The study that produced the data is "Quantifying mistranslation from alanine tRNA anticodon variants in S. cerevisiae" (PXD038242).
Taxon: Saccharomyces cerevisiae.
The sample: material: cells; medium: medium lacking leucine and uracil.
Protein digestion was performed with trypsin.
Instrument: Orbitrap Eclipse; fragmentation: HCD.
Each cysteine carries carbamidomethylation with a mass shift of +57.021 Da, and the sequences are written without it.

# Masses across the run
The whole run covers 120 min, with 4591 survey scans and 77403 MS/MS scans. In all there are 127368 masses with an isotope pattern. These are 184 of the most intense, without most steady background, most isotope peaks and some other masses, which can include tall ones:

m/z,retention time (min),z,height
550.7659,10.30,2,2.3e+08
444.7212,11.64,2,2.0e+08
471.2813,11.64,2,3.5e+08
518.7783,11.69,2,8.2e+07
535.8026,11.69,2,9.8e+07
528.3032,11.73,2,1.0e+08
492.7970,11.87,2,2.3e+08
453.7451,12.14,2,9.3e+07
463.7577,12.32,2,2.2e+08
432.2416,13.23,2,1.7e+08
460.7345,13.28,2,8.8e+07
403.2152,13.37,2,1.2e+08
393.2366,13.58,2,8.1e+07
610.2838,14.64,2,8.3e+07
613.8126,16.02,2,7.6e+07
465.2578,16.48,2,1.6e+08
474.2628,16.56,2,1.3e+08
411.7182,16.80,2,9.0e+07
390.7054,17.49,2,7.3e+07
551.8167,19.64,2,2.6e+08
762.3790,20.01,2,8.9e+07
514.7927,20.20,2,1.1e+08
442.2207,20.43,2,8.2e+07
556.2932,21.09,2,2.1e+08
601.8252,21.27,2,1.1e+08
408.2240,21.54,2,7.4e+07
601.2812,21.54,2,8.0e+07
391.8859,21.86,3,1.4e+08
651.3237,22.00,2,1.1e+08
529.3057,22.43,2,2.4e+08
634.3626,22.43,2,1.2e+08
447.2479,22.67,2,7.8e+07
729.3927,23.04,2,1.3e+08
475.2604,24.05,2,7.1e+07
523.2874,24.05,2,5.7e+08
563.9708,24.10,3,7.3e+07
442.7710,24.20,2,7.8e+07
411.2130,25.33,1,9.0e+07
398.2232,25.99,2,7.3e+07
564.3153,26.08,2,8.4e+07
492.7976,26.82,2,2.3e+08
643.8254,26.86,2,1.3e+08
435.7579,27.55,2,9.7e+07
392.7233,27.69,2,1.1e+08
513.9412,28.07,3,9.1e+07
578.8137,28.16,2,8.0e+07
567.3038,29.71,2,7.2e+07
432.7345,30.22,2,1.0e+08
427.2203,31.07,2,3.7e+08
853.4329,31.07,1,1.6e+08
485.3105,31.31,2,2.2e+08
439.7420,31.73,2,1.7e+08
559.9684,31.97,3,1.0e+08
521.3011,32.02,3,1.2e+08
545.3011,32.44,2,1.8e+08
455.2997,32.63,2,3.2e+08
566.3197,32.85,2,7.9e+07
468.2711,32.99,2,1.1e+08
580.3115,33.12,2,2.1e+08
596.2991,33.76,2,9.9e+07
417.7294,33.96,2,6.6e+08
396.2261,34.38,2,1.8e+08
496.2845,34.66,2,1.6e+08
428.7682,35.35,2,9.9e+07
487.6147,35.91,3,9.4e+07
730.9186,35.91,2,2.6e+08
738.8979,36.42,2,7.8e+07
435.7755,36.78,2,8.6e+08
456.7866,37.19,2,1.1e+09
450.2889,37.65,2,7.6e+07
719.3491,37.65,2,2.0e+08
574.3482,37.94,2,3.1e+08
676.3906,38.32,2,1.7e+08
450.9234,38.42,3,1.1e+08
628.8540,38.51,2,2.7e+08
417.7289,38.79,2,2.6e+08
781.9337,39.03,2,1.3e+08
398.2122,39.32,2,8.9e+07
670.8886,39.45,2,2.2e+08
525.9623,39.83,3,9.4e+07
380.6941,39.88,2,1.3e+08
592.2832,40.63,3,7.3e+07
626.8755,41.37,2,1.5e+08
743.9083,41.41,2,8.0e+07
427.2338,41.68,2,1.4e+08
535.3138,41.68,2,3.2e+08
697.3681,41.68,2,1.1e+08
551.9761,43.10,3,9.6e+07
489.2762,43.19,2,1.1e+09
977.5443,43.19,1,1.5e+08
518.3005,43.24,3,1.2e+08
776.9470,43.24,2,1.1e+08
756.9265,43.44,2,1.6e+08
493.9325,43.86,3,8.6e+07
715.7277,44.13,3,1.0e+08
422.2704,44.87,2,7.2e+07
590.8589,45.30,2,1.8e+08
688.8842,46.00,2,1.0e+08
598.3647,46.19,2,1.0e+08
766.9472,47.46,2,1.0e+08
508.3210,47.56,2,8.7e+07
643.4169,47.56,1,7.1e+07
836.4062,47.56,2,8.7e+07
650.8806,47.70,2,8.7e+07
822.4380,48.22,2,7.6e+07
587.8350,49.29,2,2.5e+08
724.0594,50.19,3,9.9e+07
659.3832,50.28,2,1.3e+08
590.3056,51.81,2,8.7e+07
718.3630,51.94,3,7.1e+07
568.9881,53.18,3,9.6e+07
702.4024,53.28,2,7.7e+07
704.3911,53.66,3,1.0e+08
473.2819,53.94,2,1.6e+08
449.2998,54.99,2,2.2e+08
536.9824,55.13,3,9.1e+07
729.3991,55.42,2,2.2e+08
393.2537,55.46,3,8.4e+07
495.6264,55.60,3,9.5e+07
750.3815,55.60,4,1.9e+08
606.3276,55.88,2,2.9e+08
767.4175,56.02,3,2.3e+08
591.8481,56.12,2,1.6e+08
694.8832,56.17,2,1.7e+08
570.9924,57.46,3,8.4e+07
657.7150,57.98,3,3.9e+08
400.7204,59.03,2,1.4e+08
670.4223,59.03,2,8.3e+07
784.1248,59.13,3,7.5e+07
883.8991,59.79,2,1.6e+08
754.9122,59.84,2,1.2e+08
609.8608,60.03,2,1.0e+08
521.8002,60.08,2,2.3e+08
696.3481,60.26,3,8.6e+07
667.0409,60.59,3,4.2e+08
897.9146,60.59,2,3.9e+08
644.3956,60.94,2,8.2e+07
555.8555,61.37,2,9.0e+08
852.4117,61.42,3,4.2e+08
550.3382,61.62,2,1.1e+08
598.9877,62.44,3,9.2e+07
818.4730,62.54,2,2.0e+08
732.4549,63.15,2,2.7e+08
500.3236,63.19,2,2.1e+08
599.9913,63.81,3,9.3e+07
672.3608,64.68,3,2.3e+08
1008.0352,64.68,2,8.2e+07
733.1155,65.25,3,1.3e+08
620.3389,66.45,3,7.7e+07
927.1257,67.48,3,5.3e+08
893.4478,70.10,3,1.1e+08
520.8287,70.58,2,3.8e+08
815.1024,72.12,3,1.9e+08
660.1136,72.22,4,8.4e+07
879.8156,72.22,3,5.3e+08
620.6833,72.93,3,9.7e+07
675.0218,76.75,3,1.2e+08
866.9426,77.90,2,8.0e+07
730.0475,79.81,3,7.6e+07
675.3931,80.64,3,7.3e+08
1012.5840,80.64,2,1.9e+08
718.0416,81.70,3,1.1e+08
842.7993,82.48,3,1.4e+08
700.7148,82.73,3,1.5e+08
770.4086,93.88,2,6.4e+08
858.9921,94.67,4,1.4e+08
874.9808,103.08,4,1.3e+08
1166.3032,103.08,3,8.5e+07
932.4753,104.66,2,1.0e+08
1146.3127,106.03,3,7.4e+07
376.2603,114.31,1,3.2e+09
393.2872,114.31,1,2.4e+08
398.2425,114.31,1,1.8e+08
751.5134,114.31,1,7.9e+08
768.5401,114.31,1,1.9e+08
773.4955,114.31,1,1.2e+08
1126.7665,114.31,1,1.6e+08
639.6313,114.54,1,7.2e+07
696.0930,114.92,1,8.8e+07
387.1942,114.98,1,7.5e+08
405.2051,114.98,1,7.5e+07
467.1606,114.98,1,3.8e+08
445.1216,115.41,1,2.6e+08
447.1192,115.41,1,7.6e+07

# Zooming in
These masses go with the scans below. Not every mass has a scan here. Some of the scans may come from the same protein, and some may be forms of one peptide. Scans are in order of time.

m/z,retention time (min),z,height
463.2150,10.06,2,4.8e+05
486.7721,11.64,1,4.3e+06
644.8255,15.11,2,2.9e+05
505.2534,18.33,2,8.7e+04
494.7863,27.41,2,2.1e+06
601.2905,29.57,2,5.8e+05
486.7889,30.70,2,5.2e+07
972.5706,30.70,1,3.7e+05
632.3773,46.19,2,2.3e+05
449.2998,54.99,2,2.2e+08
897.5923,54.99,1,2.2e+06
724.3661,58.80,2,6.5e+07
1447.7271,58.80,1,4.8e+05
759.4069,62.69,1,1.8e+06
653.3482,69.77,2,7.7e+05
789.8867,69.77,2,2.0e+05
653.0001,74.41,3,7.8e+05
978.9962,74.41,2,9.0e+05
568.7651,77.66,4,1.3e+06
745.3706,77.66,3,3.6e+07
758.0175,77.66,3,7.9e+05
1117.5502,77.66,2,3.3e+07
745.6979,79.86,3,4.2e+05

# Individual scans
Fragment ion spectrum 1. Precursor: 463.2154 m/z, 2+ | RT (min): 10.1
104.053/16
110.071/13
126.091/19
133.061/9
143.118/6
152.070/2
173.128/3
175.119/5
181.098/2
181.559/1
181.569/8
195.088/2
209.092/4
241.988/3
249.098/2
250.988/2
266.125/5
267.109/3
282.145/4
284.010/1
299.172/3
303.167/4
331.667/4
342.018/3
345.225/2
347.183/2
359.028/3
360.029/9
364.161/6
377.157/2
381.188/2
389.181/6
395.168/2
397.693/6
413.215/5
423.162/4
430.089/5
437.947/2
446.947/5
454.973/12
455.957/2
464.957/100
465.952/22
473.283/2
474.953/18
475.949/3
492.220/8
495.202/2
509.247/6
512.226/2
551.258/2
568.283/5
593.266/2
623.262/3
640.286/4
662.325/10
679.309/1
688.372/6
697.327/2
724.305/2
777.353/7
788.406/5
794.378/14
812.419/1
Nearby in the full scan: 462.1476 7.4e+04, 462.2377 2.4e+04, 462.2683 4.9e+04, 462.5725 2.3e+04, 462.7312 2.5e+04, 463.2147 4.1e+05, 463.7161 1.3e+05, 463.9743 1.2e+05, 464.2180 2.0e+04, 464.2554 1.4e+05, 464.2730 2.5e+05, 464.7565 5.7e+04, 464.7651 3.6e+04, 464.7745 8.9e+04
Ions assigned: 133.061 y1 +N | 303.167 y2 +K(ac) | 568.283 y4 +HQ | 697.327 y5 +E | 794.378 y6 +P | 397.693 y6^2+ | 495.202 b4 | 623.262 b5 +Q | 413.215 y3-H2O | 551.258 y4-NH3 | 679.309 y5-H2O | 777.353 y6-NH3 | 389.181 y6-NH3^2+ | 364.161 int PEH | 377.157 int EHQ-H2O | 395.168 int EHQ | 492.220 int PEHQ | 662.325 int PEHQK(ac) | 104.053 Imm-M | 110.071 Imm-H | 126.091 Imm-K(ac)-NH3 | 143.118 Imm-K(ac)
Proposed sequence: MPEHQK(ac)N, 99%

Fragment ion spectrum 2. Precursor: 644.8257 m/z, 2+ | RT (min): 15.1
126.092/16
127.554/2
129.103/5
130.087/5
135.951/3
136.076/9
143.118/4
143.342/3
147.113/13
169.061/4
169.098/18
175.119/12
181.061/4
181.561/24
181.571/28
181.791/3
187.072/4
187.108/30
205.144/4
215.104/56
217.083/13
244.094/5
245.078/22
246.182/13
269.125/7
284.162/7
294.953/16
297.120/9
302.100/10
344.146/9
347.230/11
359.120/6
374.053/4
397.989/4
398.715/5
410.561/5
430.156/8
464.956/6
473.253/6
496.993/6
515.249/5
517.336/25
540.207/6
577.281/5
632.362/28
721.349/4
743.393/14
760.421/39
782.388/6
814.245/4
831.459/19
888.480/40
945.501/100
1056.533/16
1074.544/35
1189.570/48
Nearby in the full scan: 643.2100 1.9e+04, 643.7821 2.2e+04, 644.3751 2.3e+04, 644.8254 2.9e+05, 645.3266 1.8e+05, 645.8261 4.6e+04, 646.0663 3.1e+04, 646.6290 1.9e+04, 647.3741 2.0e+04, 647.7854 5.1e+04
Ions assigned: 147.113 y1 +K | 246.182 y2 +V | 347.230 y3 +T | 517.336 y4 +K(ac) | 632.362 y5 +D | 760.421 y6 +Q | 831.459 y7 +A | 888.480 y8 +G | 945.501 y9 +G | 473.253 y9^2+ | 1074.544 y10 +E | 1189.570 y11 +D | 215.104 b2 +VD | 344.146 b3 +E | 129.103 y1-H2O | 130.087 y1-NH3 | 743.393 y6-NH3 | 1056.533 y10-H2O | 187.108 a2 | 169.061 int EG-H2O | 187.072 int EG | 217.083 int DE-CO | 244.094 int QD | 245.078 int DE | 302.100 int DEG | 359.120 int DEGG | 515.249 int QDK(ac)T | 126.092 Imm-K(ac)-NH3 | 143.118 Imm-K(ac)
Proposed sequence: VDEGGAQDK(ac)TVK, 99%

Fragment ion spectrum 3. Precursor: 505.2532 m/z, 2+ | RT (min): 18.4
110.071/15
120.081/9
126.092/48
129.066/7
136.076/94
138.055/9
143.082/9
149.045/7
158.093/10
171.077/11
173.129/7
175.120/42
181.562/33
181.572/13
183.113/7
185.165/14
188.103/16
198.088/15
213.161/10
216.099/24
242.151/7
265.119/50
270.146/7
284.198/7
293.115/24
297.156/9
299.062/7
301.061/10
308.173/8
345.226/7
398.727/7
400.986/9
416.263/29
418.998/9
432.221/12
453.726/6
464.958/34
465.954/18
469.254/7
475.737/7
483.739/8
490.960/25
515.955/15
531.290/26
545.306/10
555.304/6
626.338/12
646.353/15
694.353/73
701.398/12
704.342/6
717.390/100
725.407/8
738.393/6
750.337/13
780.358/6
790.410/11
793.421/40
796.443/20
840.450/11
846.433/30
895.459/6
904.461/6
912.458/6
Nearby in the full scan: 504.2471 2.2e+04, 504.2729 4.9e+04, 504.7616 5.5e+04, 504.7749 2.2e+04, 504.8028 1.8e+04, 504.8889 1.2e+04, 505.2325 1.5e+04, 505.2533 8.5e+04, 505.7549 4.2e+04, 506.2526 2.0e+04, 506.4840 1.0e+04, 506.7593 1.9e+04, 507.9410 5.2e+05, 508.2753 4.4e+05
Ions assigned: 175.120 y1 +R | 432.221 y3 +QE | 545.306 y4 +I | 646.353 y5 +T | 717.390 y6 +A | 846.433 y7 +E | 293.115 b2 +YE | 158.093 y1-NH3 | 265.119 a2 | 136.076 Imm-Y
Proposed sequence: YEATIQER, 95%

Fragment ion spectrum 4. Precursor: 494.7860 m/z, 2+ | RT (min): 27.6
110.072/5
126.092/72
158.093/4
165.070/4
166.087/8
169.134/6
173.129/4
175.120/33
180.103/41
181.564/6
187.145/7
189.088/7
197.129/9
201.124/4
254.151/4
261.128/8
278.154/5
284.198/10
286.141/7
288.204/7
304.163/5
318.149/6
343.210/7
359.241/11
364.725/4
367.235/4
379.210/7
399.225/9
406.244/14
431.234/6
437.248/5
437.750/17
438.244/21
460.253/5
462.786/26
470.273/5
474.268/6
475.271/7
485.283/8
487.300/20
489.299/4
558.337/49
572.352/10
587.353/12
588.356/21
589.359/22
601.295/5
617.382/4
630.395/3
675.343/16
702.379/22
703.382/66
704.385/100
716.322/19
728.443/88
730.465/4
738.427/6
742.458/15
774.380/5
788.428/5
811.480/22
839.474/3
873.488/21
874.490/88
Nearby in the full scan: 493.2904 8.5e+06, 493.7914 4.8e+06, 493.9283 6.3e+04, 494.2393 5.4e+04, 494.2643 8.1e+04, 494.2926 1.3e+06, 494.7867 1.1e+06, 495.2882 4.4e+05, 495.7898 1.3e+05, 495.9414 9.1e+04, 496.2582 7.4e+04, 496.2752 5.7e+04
Ions assigned: 175.120 y1 +R | 288.204 y2 +L | 359.241 y3 +A | 487.300 y4 +Q | 558.337 y5 +A | 728.443 y6 +K(ac) | 364.725 y6^2+ | 438.244 y7^2+ +M(ox) | 261.128 b2 +IM(ox) | 431.234 b3 +K(ac) | 158.093 y1-NH3 | 470.273 y4-NH3 | 811.480 y7-CH4SO | 406.244 y7-CH4SO^2+ | 197.129 b2-CH4SO | 367.235 b3-CH4SO | 462.786 prec-CH4SO^2+ | 126.092 Imm-K(ac)-NH3
Proposed sequence: IM(ox)K(ac)AQALR, 99%

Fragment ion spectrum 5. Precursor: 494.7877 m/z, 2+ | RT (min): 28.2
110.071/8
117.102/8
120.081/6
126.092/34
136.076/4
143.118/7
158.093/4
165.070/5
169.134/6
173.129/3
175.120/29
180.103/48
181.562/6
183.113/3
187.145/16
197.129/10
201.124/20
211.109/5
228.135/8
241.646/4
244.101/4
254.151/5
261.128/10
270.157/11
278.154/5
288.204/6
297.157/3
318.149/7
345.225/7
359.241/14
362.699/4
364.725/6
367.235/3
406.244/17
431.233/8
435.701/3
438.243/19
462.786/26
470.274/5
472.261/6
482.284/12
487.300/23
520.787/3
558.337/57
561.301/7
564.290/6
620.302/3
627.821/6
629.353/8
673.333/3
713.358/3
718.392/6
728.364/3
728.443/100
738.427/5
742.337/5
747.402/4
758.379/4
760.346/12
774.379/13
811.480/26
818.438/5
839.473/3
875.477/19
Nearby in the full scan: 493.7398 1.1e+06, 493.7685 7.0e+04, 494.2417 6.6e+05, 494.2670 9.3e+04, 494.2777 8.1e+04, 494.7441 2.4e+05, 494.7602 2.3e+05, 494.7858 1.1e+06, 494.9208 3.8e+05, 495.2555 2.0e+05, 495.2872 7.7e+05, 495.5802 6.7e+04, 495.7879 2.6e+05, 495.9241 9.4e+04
The same precursor as scan 4. The peaks in common include that scan's y1, y2, y3, y4, y5, y6, y6^2+ and y7^2+.
Ions assigned: 175.120 y1 +R | 288.204 y2 +L | 359.241 y3 +A | 487.300 y4 +Q | 558.337 y5 +A | 728.443 y6 +K(ac) | 364.725 y6^2+ | 875.477 y7 +M(ox) | 438.243 y7^2+ | 261.128 b2 +IM(ox) | 431.233 b3 +K(ac) | 158.093 y1-NH3 | 470.274 y4-NH3 | 811.480 y7-CH4SO | 406.244 y7-CH4SO^2+ | 197.129 b2-CH4SO | 367.235 b3-CH4SO | 462.786 prec-CH4SO^2+ | 318.149 int M(ox)K(ac) | 126.092 Imm-K(ac)-NH3 | 143.118 Imm-K(ac)
Proposed sequence: IM(ox)K(ac)AQALR, 99%

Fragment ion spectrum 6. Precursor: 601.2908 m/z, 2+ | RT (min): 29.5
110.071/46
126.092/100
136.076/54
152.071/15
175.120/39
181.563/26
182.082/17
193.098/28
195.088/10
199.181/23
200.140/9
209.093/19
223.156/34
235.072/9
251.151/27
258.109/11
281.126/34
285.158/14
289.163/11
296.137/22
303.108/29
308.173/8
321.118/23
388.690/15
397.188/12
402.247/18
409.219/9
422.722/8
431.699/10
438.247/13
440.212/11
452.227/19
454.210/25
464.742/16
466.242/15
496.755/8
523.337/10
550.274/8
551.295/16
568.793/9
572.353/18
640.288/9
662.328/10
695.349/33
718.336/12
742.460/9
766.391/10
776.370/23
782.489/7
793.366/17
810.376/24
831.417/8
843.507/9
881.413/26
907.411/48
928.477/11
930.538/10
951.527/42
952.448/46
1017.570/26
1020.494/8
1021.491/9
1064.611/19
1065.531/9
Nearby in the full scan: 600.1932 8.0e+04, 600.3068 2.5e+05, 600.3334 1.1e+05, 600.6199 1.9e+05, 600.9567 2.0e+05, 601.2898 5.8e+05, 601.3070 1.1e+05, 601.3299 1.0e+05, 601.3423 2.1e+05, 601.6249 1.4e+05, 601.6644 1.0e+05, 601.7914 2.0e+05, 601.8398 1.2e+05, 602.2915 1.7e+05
Ions assigned: 182.082 y1 +Y | 422.722 y6^2+ | 793.366 b6 | 397.188 b6^2+ | 907.411 b7 +N | 454.210 b7^2+ | 1020.494 b8 +I | 110.071 Imm-H | 126.092 Imm-K(ac)-NH3 | 136.076 Imm-Y | 1021.491 b8 13C
Proposed sequence: MPEHQK(ac)NIY, 30%; else anything else, 70%

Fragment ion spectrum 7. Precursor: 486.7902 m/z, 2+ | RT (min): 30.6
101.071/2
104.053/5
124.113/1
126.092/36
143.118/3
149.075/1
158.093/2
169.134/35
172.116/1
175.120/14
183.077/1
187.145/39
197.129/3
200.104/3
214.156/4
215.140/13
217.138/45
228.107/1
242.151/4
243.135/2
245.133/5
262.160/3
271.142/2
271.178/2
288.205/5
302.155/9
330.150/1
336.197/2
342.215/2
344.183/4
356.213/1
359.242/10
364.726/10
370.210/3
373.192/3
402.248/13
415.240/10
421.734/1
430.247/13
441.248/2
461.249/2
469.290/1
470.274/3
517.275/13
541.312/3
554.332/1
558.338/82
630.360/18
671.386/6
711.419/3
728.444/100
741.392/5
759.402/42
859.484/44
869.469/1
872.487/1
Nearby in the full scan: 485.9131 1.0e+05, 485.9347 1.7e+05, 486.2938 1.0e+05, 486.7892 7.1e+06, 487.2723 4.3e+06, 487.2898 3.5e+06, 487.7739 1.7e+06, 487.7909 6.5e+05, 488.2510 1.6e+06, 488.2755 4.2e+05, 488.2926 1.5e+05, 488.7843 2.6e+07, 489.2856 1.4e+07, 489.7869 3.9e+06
Against scan 4, the neutral mass is about 15.99 Da lighter. The peaks in common include scan 4's y1, y2, y3, y5, y6 and y6^2+. Moved by the same mass, divided by the ion's charge: scan 4's b2 to 245.133, b3 to 415.240, y7^2+ to 430.247.
Ions assigned: 175.120 y1 +R | 288.205 y2 +L | 359.242 y3 +A | 558.338 y5 +AQ | 728.444 y6 +K(ac) | 364.726 y6^2+ | 859.484 y7 +M | 430.247 y7^2+ | 245.133 b2 +IM | 415.240 b3 +K(ac) | 158.093 y1-NH3 | 271.178 y2-NH3 | 342.215 y3-NH3 | 469.290 y4-H2O | 470.274 y4-NH3 | 541.312 y5-NH3 | 711.419 y6-NH3 | 356.213 y6-NH3^2+ | 421.734 y7-NH3^2+ | 217.138 a2 | 200.104 int AQ | 214.156 int K(ac)A-CO | 242.151 int K(ac)A | 271.142 int AQA | 302.155 int MK(ac) | 370.210 int K(ac)AQ | 373.192 int MK(ac)A | 441.248 int K(ac)AQA | 101.071 Imm-Q | 104.053 Imm-M | 126.092 Imm-K(ac)-NH3 | 143.118 Imm-K(ac)
Proposed sequence: IMK(ac)AQALR, 99%

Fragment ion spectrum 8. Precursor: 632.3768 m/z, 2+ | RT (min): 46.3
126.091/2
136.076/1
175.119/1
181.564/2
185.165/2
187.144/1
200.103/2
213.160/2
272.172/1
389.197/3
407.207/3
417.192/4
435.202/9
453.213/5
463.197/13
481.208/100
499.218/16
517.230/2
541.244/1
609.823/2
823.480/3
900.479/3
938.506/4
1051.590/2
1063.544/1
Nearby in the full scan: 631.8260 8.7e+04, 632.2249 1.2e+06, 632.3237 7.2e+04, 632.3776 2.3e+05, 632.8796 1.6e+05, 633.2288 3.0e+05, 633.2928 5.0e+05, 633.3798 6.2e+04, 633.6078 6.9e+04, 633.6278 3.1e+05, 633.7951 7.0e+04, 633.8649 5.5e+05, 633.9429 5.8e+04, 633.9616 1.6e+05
Ions assigned: 175.119 y1 +R | 272.172 y2 +P | 823.480 y8 | 938.506 y9 +D | 1051.590 y10 +I | 213.160 b2 +VL | 185.165 a2 | 126.091 Imm-K(ac)-NH3
Proposed sequence: VLIDGPK(ac)AGVPR, 90%

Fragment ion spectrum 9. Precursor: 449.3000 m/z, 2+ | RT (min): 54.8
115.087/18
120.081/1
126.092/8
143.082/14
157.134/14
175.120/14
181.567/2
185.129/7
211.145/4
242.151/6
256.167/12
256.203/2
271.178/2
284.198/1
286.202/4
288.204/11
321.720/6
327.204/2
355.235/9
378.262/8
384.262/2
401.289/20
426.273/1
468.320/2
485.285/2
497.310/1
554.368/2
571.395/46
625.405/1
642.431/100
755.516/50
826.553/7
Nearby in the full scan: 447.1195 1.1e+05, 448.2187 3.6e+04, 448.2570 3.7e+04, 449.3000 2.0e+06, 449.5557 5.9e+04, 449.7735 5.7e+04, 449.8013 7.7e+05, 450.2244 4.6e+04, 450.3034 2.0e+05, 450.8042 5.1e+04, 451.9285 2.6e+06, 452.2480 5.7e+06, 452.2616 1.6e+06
Ions assigned: 175.120 y1 +R | 288.204 y2 +L | 401.289 y3 +L | 571.395 y4 +K(ac) | 286.202 y4^2+ | 642.431 y5 +A | 321.720 y5^2+ | 755.516 y6 +L | 378.262 y6^2+ | 826.553 y7 +A | 143.082 b2 +AA | 256.167 b3 +L | 327.204 b4 +A | 497.310 b5 +K(ac) | 271.178 y2-NH3 | 384.262 y3-NH3 | 554.368 y4-NH3 | 625.405 y5-NH3 | 115.087 a2 | 157.134 int AL-CO | 185.129 int AL | 242.151 int AK(ac) | 256.203 int K(ac)L-CO | 284.198 int K(ac)L | 355.235 int LAK(ac) | 426.273 int ALAK(ac) | 468.320 int LAK(ac)L | 126.092 Imm-K(ac)-NH3
Proposed sequence: AALAK(ac)LLR, 99%

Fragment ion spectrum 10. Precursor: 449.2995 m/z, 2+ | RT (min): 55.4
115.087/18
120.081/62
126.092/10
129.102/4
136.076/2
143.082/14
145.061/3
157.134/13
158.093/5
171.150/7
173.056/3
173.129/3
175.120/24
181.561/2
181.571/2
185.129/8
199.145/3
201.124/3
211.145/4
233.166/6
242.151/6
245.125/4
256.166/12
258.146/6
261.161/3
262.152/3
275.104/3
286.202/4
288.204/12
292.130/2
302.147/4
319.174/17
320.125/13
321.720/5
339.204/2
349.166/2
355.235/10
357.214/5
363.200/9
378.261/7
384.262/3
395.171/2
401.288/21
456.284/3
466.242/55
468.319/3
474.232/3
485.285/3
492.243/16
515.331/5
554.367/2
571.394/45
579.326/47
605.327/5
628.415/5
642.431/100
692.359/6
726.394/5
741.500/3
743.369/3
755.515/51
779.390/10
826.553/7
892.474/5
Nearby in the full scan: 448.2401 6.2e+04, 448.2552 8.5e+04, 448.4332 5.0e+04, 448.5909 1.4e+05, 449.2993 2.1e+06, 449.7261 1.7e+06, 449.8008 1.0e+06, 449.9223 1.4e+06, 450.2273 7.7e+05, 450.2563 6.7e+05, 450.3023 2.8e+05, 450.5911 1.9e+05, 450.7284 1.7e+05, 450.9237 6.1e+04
Same precursor as scan 9. Shared peaks include scan 9's y3, y4, y4^2+, y5, y5^2+, y6, y6^2+ and y7.
Ions assigned: 175.120 y1 +R | 288.204 y2 +L | 401.288 y3 +L | 571.394 y4 +K(ac) | 286.202 y4^2+ | 642.431 y5 +A | 321.720 y5^2+ | 755.515 y6 +L | 378.261 y6^2+ | 826.553 y7 +A | 143.082 b2 +AA | 256.166 b3 +L | 158.093 y1-NH3 | 384.262 y3-NH3 | 554.367 y4-NH3 | 115.087 a2 | 157.134 int AL-CO | 185.129 int AL | 242.151 int AK(ac) | 355.235 int LAK(ac) | 468.319 int LAK(ac)L | 126.092 Imm-K(ac)-NH3
Proposed sequence: AALAK(ac)LLR, 99%

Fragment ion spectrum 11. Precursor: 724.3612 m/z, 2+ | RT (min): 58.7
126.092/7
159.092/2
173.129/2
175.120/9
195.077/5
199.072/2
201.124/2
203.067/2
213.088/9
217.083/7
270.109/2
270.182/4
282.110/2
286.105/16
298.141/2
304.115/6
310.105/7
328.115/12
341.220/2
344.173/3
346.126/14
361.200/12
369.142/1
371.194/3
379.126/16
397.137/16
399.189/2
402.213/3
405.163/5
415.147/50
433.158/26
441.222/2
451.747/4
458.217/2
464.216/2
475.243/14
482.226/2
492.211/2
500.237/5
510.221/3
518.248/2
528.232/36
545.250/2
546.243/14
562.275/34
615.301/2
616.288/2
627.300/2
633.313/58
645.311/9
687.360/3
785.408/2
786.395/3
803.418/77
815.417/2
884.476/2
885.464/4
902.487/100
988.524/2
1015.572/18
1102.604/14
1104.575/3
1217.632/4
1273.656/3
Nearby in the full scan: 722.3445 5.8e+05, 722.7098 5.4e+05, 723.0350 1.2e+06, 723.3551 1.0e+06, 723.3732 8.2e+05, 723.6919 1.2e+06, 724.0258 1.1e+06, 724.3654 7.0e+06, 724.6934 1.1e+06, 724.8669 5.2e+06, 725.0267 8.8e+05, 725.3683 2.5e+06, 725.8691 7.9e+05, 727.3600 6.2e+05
Ions assigned: 175.120 y1 +R | 361.200 y2 +W | 475.243 y3 +N | 562.275 y4 +S | 633.313 y5 +A | 803.418 y6 +K(ac) | 402.213 y6^2+ | 902.487 y7 +V | 451.747 y7^2+ | 1015.572 y8 +I | 1102.604 y9 +S | 1217.632 y10 +D | 346.126 b3 +(ac)-STD | 433.158 b4 +S | 546.243 b5 +I | 645.311 b6 +V | 815.417 b7 +K(ac) | 344.173 y2-NH3 | 458.217 y3-NH3 | 545.250 y4-NH3 | 615.301 y5-H2O | 616.288 y5-NH3 | 785.408 y6-H2O | 786.395 y6-NH3 | 884.476 y7-H2O | 885.464 y7-NH3 | 213.088 b2-H2O | 328.115 b3-H2O | 415.147 b4-H2O | 528.232 b5-H2O | 627.300 b6-H2O | 405.163 a4 | 518.248 a5 | 173.129 int SI-CO | 199.072 int TD-H2O | 201.124 int SI | 203.067 int DS | 217.083 int TD | 270.182 int VK(ac) | 286.105 int TDS-H2O | 304.115 int TDS | 341.220 int VK(ac)A | 126.092 Imm-K(ac)-NH3 | 159.092 Imm-W
Proposed sequence: (ac)-STDSIVK(ac)ASNWR, 90%

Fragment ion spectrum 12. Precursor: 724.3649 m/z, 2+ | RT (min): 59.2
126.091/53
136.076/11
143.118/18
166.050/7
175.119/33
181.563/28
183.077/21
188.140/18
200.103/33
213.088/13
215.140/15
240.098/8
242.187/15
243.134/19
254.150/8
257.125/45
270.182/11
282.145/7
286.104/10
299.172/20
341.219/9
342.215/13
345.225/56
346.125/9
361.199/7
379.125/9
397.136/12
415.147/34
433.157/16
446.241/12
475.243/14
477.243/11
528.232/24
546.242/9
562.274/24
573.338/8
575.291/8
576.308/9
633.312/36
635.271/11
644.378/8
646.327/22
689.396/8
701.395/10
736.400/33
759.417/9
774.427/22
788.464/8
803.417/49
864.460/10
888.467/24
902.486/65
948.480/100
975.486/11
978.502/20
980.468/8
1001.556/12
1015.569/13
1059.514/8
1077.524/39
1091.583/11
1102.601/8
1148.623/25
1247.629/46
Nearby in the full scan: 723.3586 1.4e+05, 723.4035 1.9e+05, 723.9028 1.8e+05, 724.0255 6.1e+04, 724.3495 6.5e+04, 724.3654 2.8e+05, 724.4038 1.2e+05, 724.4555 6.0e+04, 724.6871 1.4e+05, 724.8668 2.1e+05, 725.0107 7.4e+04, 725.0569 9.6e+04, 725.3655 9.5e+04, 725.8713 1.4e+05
The same precursor as scan 11. The peaks in common include scan 11's y2, y3, y4, y5, y6, y7, y8 and y9.
Ions assigned: 175.119 y1 +R | 361.199 y2 +W | 475.243 y3 +N | 562.274 y4 +S | 633.312 y5 +A | 803.417 y6 +K(ac) | 902.486 y7 +V | 1015.569 y8 +I | 1102.601 y9 +S | 346.125 b3 +(ac)-STD | 433.157 b4 +S | 546.242 b5 +I | 213.088 b2-H2O | 415.147 b4-H2O | 528.232 b5-H2O | 341.219 int VK(ac)A | 126.091 Imm-K(ac)-NH3 | 143.118 Imm-K(ac)
Proposed sequence: (ac)-STDSIVK(ac)ASNWR, 99%

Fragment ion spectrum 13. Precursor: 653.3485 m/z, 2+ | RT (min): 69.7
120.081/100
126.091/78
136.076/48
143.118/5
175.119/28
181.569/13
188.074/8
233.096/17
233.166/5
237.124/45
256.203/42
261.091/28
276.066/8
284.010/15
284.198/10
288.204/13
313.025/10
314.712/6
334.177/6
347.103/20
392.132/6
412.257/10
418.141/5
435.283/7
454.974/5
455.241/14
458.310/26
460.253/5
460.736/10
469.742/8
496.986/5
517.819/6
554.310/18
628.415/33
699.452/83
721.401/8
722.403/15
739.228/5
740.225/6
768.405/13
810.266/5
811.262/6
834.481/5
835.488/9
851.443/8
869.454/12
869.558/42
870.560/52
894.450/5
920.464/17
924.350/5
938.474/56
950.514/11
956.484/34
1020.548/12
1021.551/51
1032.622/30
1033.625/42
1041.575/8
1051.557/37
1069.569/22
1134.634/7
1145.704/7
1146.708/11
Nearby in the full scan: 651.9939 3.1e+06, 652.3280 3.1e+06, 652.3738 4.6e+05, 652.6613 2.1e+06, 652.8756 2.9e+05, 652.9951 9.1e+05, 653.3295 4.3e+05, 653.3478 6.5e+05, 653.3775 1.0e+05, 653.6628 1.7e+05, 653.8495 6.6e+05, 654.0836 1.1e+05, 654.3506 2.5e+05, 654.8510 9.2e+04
Ions assigned: 237.124 y2 +FA | 455.241 b3 +K(ac)FH | 554.310 b4 +V | 768.405 b6 +VD | 869.454 b7 +T | 956.484 b8 +S | 1069.569 b9 +L | 938.474 b8-H2O | 469.742 b8-H2O^2+ | 1051.557 b9-H2O | 143.118 a1 | 1041.575 a9 | 120.081 Imm-F | 126.091 Imm-K(ac)-NH3
Proposed sequence: K(ac)FHVVDTSLFA, 99%

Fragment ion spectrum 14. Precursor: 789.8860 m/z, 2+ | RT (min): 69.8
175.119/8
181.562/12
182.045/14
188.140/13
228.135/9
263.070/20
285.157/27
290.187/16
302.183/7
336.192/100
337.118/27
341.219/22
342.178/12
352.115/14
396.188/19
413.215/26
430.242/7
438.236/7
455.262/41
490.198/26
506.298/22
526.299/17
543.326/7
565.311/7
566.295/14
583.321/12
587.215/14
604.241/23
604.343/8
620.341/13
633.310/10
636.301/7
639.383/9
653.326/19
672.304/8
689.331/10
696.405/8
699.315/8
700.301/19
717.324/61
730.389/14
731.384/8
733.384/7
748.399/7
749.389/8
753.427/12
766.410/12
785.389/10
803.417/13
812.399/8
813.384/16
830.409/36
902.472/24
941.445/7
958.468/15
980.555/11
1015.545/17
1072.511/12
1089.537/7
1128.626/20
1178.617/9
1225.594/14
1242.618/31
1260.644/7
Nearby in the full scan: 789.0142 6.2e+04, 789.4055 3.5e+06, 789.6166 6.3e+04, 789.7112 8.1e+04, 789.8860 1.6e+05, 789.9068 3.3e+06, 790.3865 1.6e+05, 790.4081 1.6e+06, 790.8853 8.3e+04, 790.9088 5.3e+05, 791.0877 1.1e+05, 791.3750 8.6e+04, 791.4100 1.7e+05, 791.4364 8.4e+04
Against scan 12, this peptide measures about 131.04 Da heavier. The peaks in common include scan 12's y1, y5, y6 and y7.
Ions assigned: 175.119 y1 +R | 633.310 y5 | 803.417 y6 +K(ac) | 902.472 y7 +V
Proposed sequence: (ac)-MSTDSIVK(ac)ASNWR, 90%

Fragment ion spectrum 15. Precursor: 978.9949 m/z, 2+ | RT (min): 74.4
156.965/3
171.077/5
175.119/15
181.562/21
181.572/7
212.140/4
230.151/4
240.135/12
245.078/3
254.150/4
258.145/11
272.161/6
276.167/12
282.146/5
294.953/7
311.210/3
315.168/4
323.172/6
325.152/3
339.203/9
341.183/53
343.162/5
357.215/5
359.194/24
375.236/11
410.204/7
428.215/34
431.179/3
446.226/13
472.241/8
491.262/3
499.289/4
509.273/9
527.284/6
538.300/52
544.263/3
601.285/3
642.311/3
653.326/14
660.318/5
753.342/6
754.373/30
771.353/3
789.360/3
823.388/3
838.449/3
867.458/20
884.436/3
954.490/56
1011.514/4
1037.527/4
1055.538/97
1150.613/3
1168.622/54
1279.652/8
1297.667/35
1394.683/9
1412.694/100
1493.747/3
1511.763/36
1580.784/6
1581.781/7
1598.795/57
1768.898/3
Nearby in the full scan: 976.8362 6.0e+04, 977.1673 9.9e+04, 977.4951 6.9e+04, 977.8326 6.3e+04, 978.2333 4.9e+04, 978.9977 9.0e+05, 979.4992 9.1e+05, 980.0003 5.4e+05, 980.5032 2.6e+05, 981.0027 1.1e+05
Ions assigned: 175.119 y1 +R | 276.167 y2 +T | 375.236 y3 +V | 538.300 y4 +Y | 653.326 y5 +D | 754.373 y6 +T | 867.458 y7 +L | 954.490 y8 +S | 1055.538 y9 +T | 1168.622 y10 +L | 1297.667 y11 +E | 1412.694 y12 +D | 1511.763 y13 +V | 1598.795 y14 +S | 1768.898 y15 +K(ac) | 359.194 b3 +STK(ac) | 446.226 b4 +S | 660.318 b6 +VD | 789.360 b7 +E | 1037.527 y9-H2O | 1150.613 y10-H2O | 1279.652 y11-H2O | 1394.683 y12-H2O | 1493.747 y13-H2O | 1580.784 y14-H2O | 1581.781 y14-NH3 | 171.077 b2-H2O | 341.183 b3-H2O | 428.215 b4-H2O | 527.284 b5-H2O | 642.311 b6-H2O | 771.353 b7-H2O | 884.436 b8-H2O | 230.151 int K(ac)S-CO | 240.135 int K(ac)S-H2O | 245.078 int DE | 254.150 int TK(ac)-H2O | 258.145 int K(ac)S | 272.161 int TK(ac) | 339.203 int K(ac)SV-H2O | 357.215 int K(ac)SV | 431.179 int SVDE | 472.241 int K(ac)SVD
Proposed sequence: STK(ac)SVDELTSLTDYVTR, 99%

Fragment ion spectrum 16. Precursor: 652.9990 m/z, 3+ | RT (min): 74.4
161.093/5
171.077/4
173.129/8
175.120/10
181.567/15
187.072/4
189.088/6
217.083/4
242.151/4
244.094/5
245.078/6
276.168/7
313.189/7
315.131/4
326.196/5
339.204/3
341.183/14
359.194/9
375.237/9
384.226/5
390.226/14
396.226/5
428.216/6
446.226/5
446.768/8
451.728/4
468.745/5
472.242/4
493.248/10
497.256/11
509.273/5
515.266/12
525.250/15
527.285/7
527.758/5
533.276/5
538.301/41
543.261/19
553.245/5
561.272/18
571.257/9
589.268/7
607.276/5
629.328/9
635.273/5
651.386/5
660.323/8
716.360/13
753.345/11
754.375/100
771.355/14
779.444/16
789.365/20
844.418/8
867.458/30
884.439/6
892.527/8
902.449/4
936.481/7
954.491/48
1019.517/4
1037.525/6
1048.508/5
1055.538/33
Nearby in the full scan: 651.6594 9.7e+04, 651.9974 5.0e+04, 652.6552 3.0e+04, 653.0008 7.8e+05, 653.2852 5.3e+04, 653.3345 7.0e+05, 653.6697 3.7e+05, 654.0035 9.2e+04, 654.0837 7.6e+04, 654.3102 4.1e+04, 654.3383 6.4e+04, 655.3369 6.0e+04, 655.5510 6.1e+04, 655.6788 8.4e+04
The same neutral mass as scan 15, at another charge and at about the same time. The peaks in common include scan 15's y1, y2, y3, y4, y6, y7, y8 and y9.
Ions assigned: 175.120 y1 +R | 276.168 y2 +T | 375.237 y3 +V | 538.301 y4 +Y | 754.375 y6 +TD | 867.458 y7 +L | 954.491 y8 +S | 1055.538 y9 +T | 189.088 b2 +ST | 359.194 b3 +K(ac) | 446.226 b4 +S | 660.323 b6 +VD | 789.365 b7 +E | 902.449 b8 +L | 451.728 b8^2+ | 936.481 y8-H2O | 468.745 y8-H2O^2+ | 1037.525 y9-H2O | 171.077 b2-H2O | 341.183 b3-H2O | 428.216 b4-H2O | 527.285 b5-H2O | 771.355 b7-H2O | 884.439 b8-H2O | 493.248 b9-H2O^2+ | 161.093 a2 | 217.083 int TD | 245.078 int DE | 472.242 int K(ac)SVD
Proposed sequence: STK(ac)SVDELTSLTDYVTR, 99%

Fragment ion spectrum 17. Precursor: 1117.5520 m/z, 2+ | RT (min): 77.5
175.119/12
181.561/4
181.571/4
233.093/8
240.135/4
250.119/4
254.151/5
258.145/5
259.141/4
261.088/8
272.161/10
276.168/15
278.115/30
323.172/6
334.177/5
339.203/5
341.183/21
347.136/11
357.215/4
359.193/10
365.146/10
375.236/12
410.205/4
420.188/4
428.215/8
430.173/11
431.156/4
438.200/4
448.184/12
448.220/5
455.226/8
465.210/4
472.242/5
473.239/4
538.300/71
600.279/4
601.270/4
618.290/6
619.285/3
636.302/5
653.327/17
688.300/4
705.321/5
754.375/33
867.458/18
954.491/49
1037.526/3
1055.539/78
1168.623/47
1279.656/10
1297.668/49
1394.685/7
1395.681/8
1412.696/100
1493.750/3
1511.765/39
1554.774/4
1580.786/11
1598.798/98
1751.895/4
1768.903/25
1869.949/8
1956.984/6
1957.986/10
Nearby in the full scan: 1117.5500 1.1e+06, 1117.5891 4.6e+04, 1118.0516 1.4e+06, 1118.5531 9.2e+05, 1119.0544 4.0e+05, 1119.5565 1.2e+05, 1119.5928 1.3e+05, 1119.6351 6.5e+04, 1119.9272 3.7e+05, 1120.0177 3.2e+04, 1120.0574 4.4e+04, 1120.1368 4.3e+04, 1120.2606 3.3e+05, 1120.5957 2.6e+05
Against scan 15, the neutral mass is about 277.11 Da heavier. The peaks in common include that scan's y8, y9, y10, y11, y12, y13, y14 and y15. Shifted by that mass: scan 15's b3 to 636.302 (b5 here).
Ions assigned: 175.119 y1 +R | 276.168 y2 +T | 375.236 y3 +V | 538.300 y4 +Y | 653.327 y5 +D | 754.375 y6 +T | 867.458 y7 +L | 954.491 y8 +S | 1055.539 y9 +T | 1168.623 y10 +L | 1297.668 y11 +E | 1412.696 y12 +D | 1511.765 y13 +V | 1598.798 y14 +S | 1768.903 y15 +K(ac) | 1869.949 y16 +T | 1956.984 y17 +S | 278.115 b2 +YN | 365.146 b3 +S | 636.302 b5 +TK(ac) | 259.141 y2-NH3 | 1037.526 y9-H2O | 1279.656 y11-H2O | 1394.685 y12-H2O | 1493.750 y13-H2O | 1580.786 y14-H2O | 261.088 b2-NH3 | 347.136 b3-H2O | 448.184 b4-H2O | 618.290 b5-H2O | 705.321 b6-H2O | 250.119 a2 | 240.135 int K(ac)S-H2O | 254.151 int TK(ac)-H2O | 258.145 int K(ac)S | 272.161 int TK(ac) | 339.203 int K(ac)SV-H2O | 341.183 int STK(ac)-H2O | 357.215 int K(ac)SV | 359.193 int STK(ac) | 472.242 int K(ac)SVD | 473.239 int NSTK(ac) | 1395.681 y12-H2O 13C | 1957.986 y17 13C
Proposed sequence: YNSTK(ac)SVDELTSLTDYVTR, 99%

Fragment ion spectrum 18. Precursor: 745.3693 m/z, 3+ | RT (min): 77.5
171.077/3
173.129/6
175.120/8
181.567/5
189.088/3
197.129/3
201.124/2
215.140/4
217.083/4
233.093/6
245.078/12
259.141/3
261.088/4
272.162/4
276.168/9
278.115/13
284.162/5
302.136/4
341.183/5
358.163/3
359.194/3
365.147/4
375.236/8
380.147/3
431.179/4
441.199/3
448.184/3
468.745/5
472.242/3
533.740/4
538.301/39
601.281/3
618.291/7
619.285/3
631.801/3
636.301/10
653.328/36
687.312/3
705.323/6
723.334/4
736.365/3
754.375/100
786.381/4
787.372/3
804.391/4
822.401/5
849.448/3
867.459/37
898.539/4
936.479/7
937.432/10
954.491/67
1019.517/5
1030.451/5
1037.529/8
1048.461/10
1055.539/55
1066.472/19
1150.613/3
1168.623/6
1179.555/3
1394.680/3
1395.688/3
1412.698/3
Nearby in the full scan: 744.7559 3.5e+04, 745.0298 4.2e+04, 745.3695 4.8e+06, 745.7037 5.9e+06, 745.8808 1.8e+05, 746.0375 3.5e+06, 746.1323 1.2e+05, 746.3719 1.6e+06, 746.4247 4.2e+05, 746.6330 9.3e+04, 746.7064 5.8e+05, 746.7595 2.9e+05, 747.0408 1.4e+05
Same neutral mass as scan 17, at another charge and at about the same time. The peaks in common include scan 17's y4, y5, y6, y7, y8, y9, y10 and y12.
Ions assigned: 175.120 y1 +R | 276.168 y2 +T | 375.236 y3 +V | 538.301 y4 +Y | 653.328 y5 +D | 754.375 y6 +T | 867.459 y7 +L | 954.491 y8 +S | 1055.539 y9 +T | 1168.623 y10 +L | 1412.698 y12 +DE | 278.115 b2 +YN | 365.147 b3 +S | 636.301 b5 +TK(ac) | 723.334 b6 +S | 822.401 b7 +V | 937.432 b8 +D | 1066.472 b9 +E | 533.740 b9^2+ | 1179.555 b10 +L | 259.141 y2-NH3 | 736.365 y6-H2O | 849.448 y7-H2O | 936.479 y8-H2O | 468.745 y8-H2O^2+ | 1037.529 y9-H2O | 1150.613 y10-H2O | 1394.680 y12-H2O | 261.088 b2-NH3 | 448.184 b4-H2O | 618.291 b5-H2O | 705.323 b6-H2O | 804.391 b7-H2O | 1048.461 b9-H2O | 631.801 b11-H2O^2+ | 171.077 int ST-H2O | 173.129 int SL-CO | 189.088 int ST | 197.129 int LT-H2O | 201.124 int SL | 215.140 int LT | 217.083 int TD | 245.078 int DE | 272.162 int TK(ac) | 302.136 int SVD | 341.183 int STK(ac)-H2O | 358.163 int DEL | 359.194 int STK(ac) | 380.147 int TDY | 431.179 int SVDE | 472.242 int K(ac)SVD | 1395.688 y12-H2O 13C
Proposed sequence: YNSTK(ac)SVDELTSLTDYVTR, 99%

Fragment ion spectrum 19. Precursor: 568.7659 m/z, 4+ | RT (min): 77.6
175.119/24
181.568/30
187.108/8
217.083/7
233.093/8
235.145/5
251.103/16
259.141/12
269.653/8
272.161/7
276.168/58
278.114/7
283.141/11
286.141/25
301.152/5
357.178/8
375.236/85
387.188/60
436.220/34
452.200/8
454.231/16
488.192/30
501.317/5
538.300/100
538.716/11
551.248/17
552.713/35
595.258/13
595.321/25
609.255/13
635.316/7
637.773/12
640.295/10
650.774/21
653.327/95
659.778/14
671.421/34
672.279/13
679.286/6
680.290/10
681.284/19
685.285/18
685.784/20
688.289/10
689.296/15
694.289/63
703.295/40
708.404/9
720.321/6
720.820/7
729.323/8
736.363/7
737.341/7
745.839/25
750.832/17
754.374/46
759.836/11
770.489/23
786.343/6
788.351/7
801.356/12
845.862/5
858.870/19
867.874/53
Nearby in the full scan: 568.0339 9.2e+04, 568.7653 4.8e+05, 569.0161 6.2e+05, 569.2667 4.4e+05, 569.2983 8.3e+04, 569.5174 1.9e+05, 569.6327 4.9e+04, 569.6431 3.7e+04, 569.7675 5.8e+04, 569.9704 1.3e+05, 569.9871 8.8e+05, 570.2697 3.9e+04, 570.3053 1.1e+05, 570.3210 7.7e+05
Ions assigned: 175.119 y1 +R | 276.168 y2 +T | 375.236 y3 +V | 538.300 y4 +Y | 269.653 y4^2+ | 653.327 y5 +D | 754.374 y6 +T | 278.114 b2 +YN | 488.192 b8^2+ | 552.713 b9^2+ +E | 609.255 b10^2+ +L | 659.778 b11^2+ +T | 703.295 b12^2+ +S | 759.836 b13^2+ +L | 867.874 b15^2+ +TD | 259.141 y2-NH3 | 635.316 y5-H2O | 736.363 y6-H2O | 737.341 y6-NH3 | 650.774 b11-H2O^2+ | 694.289 b12-H2O^2+ | 750.832 b13-H2O^2+ | 801.356 b14-H2O^2+ | 858.870 b15-H2O^2+ | 187.108 int SV | 217.083 int TD
Proposed sequence: YNS(ph)TKSVDELTSLTDYVTR, 40%; else YNSTKS(ph)VDELTSLTDYVTR, 30%; else YNST(ph)KSVDELTSLTDYVTR, 20%; else Y(ph)NSTKSVDELTSLTDYVTR, 5%

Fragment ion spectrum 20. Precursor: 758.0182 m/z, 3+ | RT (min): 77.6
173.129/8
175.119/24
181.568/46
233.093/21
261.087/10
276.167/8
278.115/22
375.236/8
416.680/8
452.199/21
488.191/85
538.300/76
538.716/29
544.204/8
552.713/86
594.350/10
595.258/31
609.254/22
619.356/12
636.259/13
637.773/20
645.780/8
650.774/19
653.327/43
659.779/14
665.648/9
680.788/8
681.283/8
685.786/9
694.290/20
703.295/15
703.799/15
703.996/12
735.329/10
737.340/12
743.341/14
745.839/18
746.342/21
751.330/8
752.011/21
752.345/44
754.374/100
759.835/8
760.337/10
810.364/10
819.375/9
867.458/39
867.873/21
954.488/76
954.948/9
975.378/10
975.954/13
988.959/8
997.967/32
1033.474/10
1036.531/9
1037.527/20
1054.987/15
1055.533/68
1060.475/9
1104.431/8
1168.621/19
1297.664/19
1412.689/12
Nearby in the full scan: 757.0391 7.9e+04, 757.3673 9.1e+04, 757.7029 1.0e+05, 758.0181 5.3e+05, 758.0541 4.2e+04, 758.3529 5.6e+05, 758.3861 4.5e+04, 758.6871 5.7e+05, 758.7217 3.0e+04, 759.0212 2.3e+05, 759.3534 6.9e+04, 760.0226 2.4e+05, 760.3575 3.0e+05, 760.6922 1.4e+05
Ions assigned: 175.119 y1 +R | 276.167 y2 +T | 375.236 y3 +V | 538.300 y4 +Y | 653.327 y5 +D | 754.374 y6 +T | 867.458 y7 +L | 954.488 y8 +S | 1055.533 y9 +T | 1168.621 y10 +L | 1297.664 y11 +E | 1412.689 y12 +D | 997.967 y17^2+ | 665.648 y17^3+ | 1054.987 y18^2+ +N | 278.115 b2 +YN | 975.378 b8 | 488.191 b8^2+ | 1104.431 b9 +E | 552.713 b9^2+ | 609.254 b10^2+ +L | 659.779 b11^2+ +T | 703.295 b12^2+ +S | 759.835 b13^2+ +L | 810.364 b14^2+ +T | 867.873 b15^2+ +D | 737.340 y6-NH3 | 1037.527 y9-H2O | 988.959 y17-H2O^2+ | 261.087 b2-NH3 | 544.204 b9-NH3^2+ | 650.774 b11-H2O^2+ | 694.290 b12-H2O^2+ | 751.330 b13-NH3^2+ | 752.011 prec-H2O^3+ | 752.345 prec-NH3^3+ | 703.799 b12^2+ 13C | 760.337 b13^2+ 13C
Proposed sequence: YNSTKS(ph)VDELTSLTDYVTR, 40%; else YNS(ph)TKSVDELTSLTDYVTR, 30%; else YNST(ph)KSVDELTSLTDYVTR, 25%

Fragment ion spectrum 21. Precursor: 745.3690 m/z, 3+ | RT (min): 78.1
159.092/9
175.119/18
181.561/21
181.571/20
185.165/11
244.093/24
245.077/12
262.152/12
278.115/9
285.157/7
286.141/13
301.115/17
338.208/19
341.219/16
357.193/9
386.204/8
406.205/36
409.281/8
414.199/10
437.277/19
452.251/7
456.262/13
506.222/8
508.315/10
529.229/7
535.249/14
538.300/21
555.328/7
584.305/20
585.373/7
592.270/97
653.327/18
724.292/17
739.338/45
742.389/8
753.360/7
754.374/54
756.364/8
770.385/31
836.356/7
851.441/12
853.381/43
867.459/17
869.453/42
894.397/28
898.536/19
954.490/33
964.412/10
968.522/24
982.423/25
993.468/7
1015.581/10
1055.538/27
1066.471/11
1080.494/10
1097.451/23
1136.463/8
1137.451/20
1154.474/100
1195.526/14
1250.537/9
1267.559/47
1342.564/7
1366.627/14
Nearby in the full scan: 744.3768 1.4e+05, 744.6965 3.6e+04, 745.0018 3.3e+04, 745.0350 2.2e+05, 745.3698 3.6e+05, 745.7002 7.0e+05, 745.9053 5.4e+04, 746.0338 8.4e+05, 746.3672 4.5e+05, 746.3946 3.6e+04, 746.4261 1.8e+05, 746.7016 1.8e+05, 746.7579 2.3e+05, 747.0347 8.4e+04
The same precursor as scan 18. Recurring here: scan 18's b9, y1, y4, y5, y6, y7, y8 and y9.
Ions assigned: 175.119 y1 +R | 538.300 y4 +YVT | 653.327 y5 +D | 754.374 y6 +T | 867.459 y7 +L | 954.490 y8 +S | 1055.538 y9 +T | 278.115 b2 +YN | 1066.471 b9
Proposed sequence: YNSTK(ac)SVDELTSLTDYVTR, 98%

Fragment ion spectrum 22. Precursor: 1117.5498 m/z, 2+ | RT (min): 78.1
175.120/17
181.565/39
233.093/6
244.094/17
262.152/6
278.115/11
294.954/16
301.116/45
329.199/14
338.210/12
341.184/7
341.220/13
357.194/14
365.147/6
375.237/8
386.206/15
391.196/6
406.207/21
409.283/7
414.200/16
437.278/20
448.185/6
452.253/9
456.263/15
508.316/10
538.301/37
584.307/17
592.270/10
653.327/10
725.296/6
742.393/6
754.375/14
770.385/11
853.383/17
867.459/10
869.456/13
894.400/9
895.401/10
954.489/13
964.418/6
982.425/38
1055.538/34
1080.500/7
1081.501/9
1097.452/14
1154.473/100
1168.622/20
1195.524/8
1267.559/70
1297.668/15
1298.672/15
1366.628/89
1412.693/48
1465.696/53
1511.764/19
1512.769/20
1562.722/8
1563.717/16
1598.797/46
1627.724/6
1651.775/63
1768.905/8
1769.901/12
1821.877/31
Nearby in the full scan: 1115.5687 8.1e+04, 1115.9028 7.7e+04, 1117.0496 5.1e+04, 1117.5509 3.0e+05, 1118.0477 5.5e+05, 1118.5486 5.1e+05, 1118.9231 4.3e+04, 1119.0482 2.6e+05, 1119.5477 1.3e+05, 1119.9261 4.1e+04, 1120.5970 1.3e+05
Same neutral mass as scan 21, at another charge and at about the same time. Shared peaks include scan 21's b2, y1, y4, y5, y6, y7, y8 and y9.
Ions assigned: 175.120 y1 +R | 375.237 y3 +VT | 538.301 y4 +Y | 653.327 y5 +D | 754.375 y6 +T | 867.459 y7 +L | 954.489 y8 +S | 1055.538 y9 +T | 1168.622 y10 +L | 1297.668 y11 +E | 1412.693 y12 +D | 1511.764 y13 +V | 1598.797 y14 +S | 1768.905 y15 +K(ac) | 278.115 b2 +YN | 365.147 b3 +S | 448.185 b4-H2O | 1298.672 y11 13C | 1512.769 y13 13C | 1769.901 y15 13C
Proposed sequence: YNSTK(ac)SVDELTSLTDYVTR, 99%

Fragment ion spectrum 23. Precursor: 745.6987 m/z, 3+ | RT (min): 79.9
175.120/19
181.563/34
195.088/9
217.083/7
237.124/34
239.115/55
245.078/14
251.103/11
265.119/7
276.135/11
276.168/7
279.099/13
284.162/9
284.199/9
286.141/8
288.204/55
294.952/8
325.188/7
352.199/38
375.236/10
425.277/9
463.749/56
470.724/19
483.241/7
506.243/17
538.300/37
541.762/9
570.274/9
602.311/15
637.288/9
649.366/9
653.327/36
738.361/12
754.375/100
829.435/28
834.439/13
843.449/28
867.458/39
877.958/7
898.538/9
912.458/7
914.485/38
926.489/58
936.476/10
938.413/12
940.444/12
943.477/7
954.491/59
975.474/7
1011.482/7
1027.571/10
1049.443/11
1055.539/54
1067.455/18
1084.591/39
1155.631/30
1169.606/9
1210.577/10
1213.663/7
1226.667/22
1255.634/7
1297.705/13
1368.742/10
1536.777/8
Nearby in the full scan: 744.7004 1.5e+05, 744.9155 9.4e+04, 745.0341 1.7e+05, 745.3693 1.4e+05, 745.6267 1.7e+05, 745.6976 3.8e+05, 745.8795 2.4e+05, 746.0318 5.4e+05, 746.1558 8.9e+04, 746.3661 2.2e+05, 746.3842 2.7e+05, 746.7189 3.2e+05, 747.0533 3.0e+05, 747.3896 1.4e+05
Relative to scan 17, the neutral mass is about 0.98 Da heavier. Shared peaks include that scan's y2, y3, y4, y5, y6, y7, y8 and y9.
Ions assigned: 175.120 y1 +R | 276.168 y2 +T | 375.236 y3 +V | 538.300 y4 +Y | 653.327 y5 +D | 754.375 y6 +T | 867.458 y7 +L | 954.491 y8 +S | 1055.539 y9 +T | 936.476 y8-H2O
Proposed sequence: YNSTK(carb)SVDELTSLTDYVTR, 70%; else (carb)-YNSTKSVDELTSLTDYVTR, 20%

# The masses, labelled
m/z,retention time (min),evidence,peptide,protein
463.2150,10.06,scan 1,MPEHQK(ac)N,HSC82 (or a close relative)
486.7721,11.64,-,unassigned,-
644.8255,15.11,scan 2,VDEGGAQDK(ac)TVK,HSC82 (or a close relative)
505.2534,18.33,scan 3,YEATIQER,BIK1
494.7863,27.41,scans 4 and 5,IM(ox)K(ac)AQALR,HSC82 (or a close relative)
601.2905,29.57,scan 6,MPEHQK(ac)NIY (only a guess),"HSC82 (or a close relative), if the peptide is right"
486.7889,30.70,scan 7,IMK(ac)AQALR,HSC82 (or a close relative)
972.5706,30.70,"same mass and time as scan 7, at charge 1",IMK(ac)AQALR,HSC82 (or a close relative)
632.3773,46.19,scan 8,VLIDGPK(ac)AGVPR,RPL14A (or a close relative)
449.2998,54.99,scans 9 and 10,AALAK(ac)LLR,HSC82 (or a close relative)
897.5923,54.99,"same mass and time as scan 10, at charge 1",AALAK(ac)LLR,HSC82 (or a close relative)
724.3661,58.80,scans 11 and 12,(ac)-STDSIVK(ac)ASNWR,RPL14A (or a close relative)
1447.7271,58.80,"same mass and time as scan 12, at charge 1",(ac)-STDSIVK(ac)ASNWR,RPL14A (or a close relative)
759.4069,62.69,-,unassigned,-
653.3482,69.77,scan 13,K(ac)FHVVDTSLFA,MOG1
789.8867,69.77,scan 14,(ac)-MSTDSIVK(ac)ASNWR,RPL14A (or a close relative)
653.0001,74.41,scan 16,STK(ac)SVDELTSLTDYVTR,HSC82 (or a close relative)
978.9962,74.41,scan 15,STK(ac)SVDELTSLTDYVTR,HSC82 (or a close relative)
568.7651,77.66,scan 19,YNS(ph)TKSVDELTSLTDYVTR (site uncertain),HSC82 (or a close relative)
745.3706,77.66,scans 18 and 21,YNSTK(ac)SVDELTSLTDYVTR,HSC82 (or a close relative)
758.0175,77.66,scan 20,YNSTKS(ph)VDELTSLTDYVTR (site uncertain),HSC82 (or a close relative)
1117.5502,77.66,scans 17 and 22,YNSTK(ac)SVDELTSLTDYVTR,HSC82 (or a close relative)
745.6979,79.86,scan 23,YNSTK(carb)SVDELTSLTDYVTR (site uncertain),HSC82 (or a close relative)

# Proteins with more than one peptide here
- Scans 1, 2, 4, 5, 7, 9, 10, 15, 16, 17, 18, 19, 20, 21, 22 and 23: 6 peptides of ATP-dependent molecular chaperone HSC82 (HSC82, P15108). These scans cover residues 433-466, 588-595 and 625-636 of its 705 residues. Each could also come from a close relative. Scan 6 may belong here too.
- Scans 8, 11, 12 and 14: 3 peptides of Large ribosomal subunit protein eL14A (RPL14A, P36105). These scans cover residues 1-13 and 44-55 of its 138 residues. Each could also come from a close relative.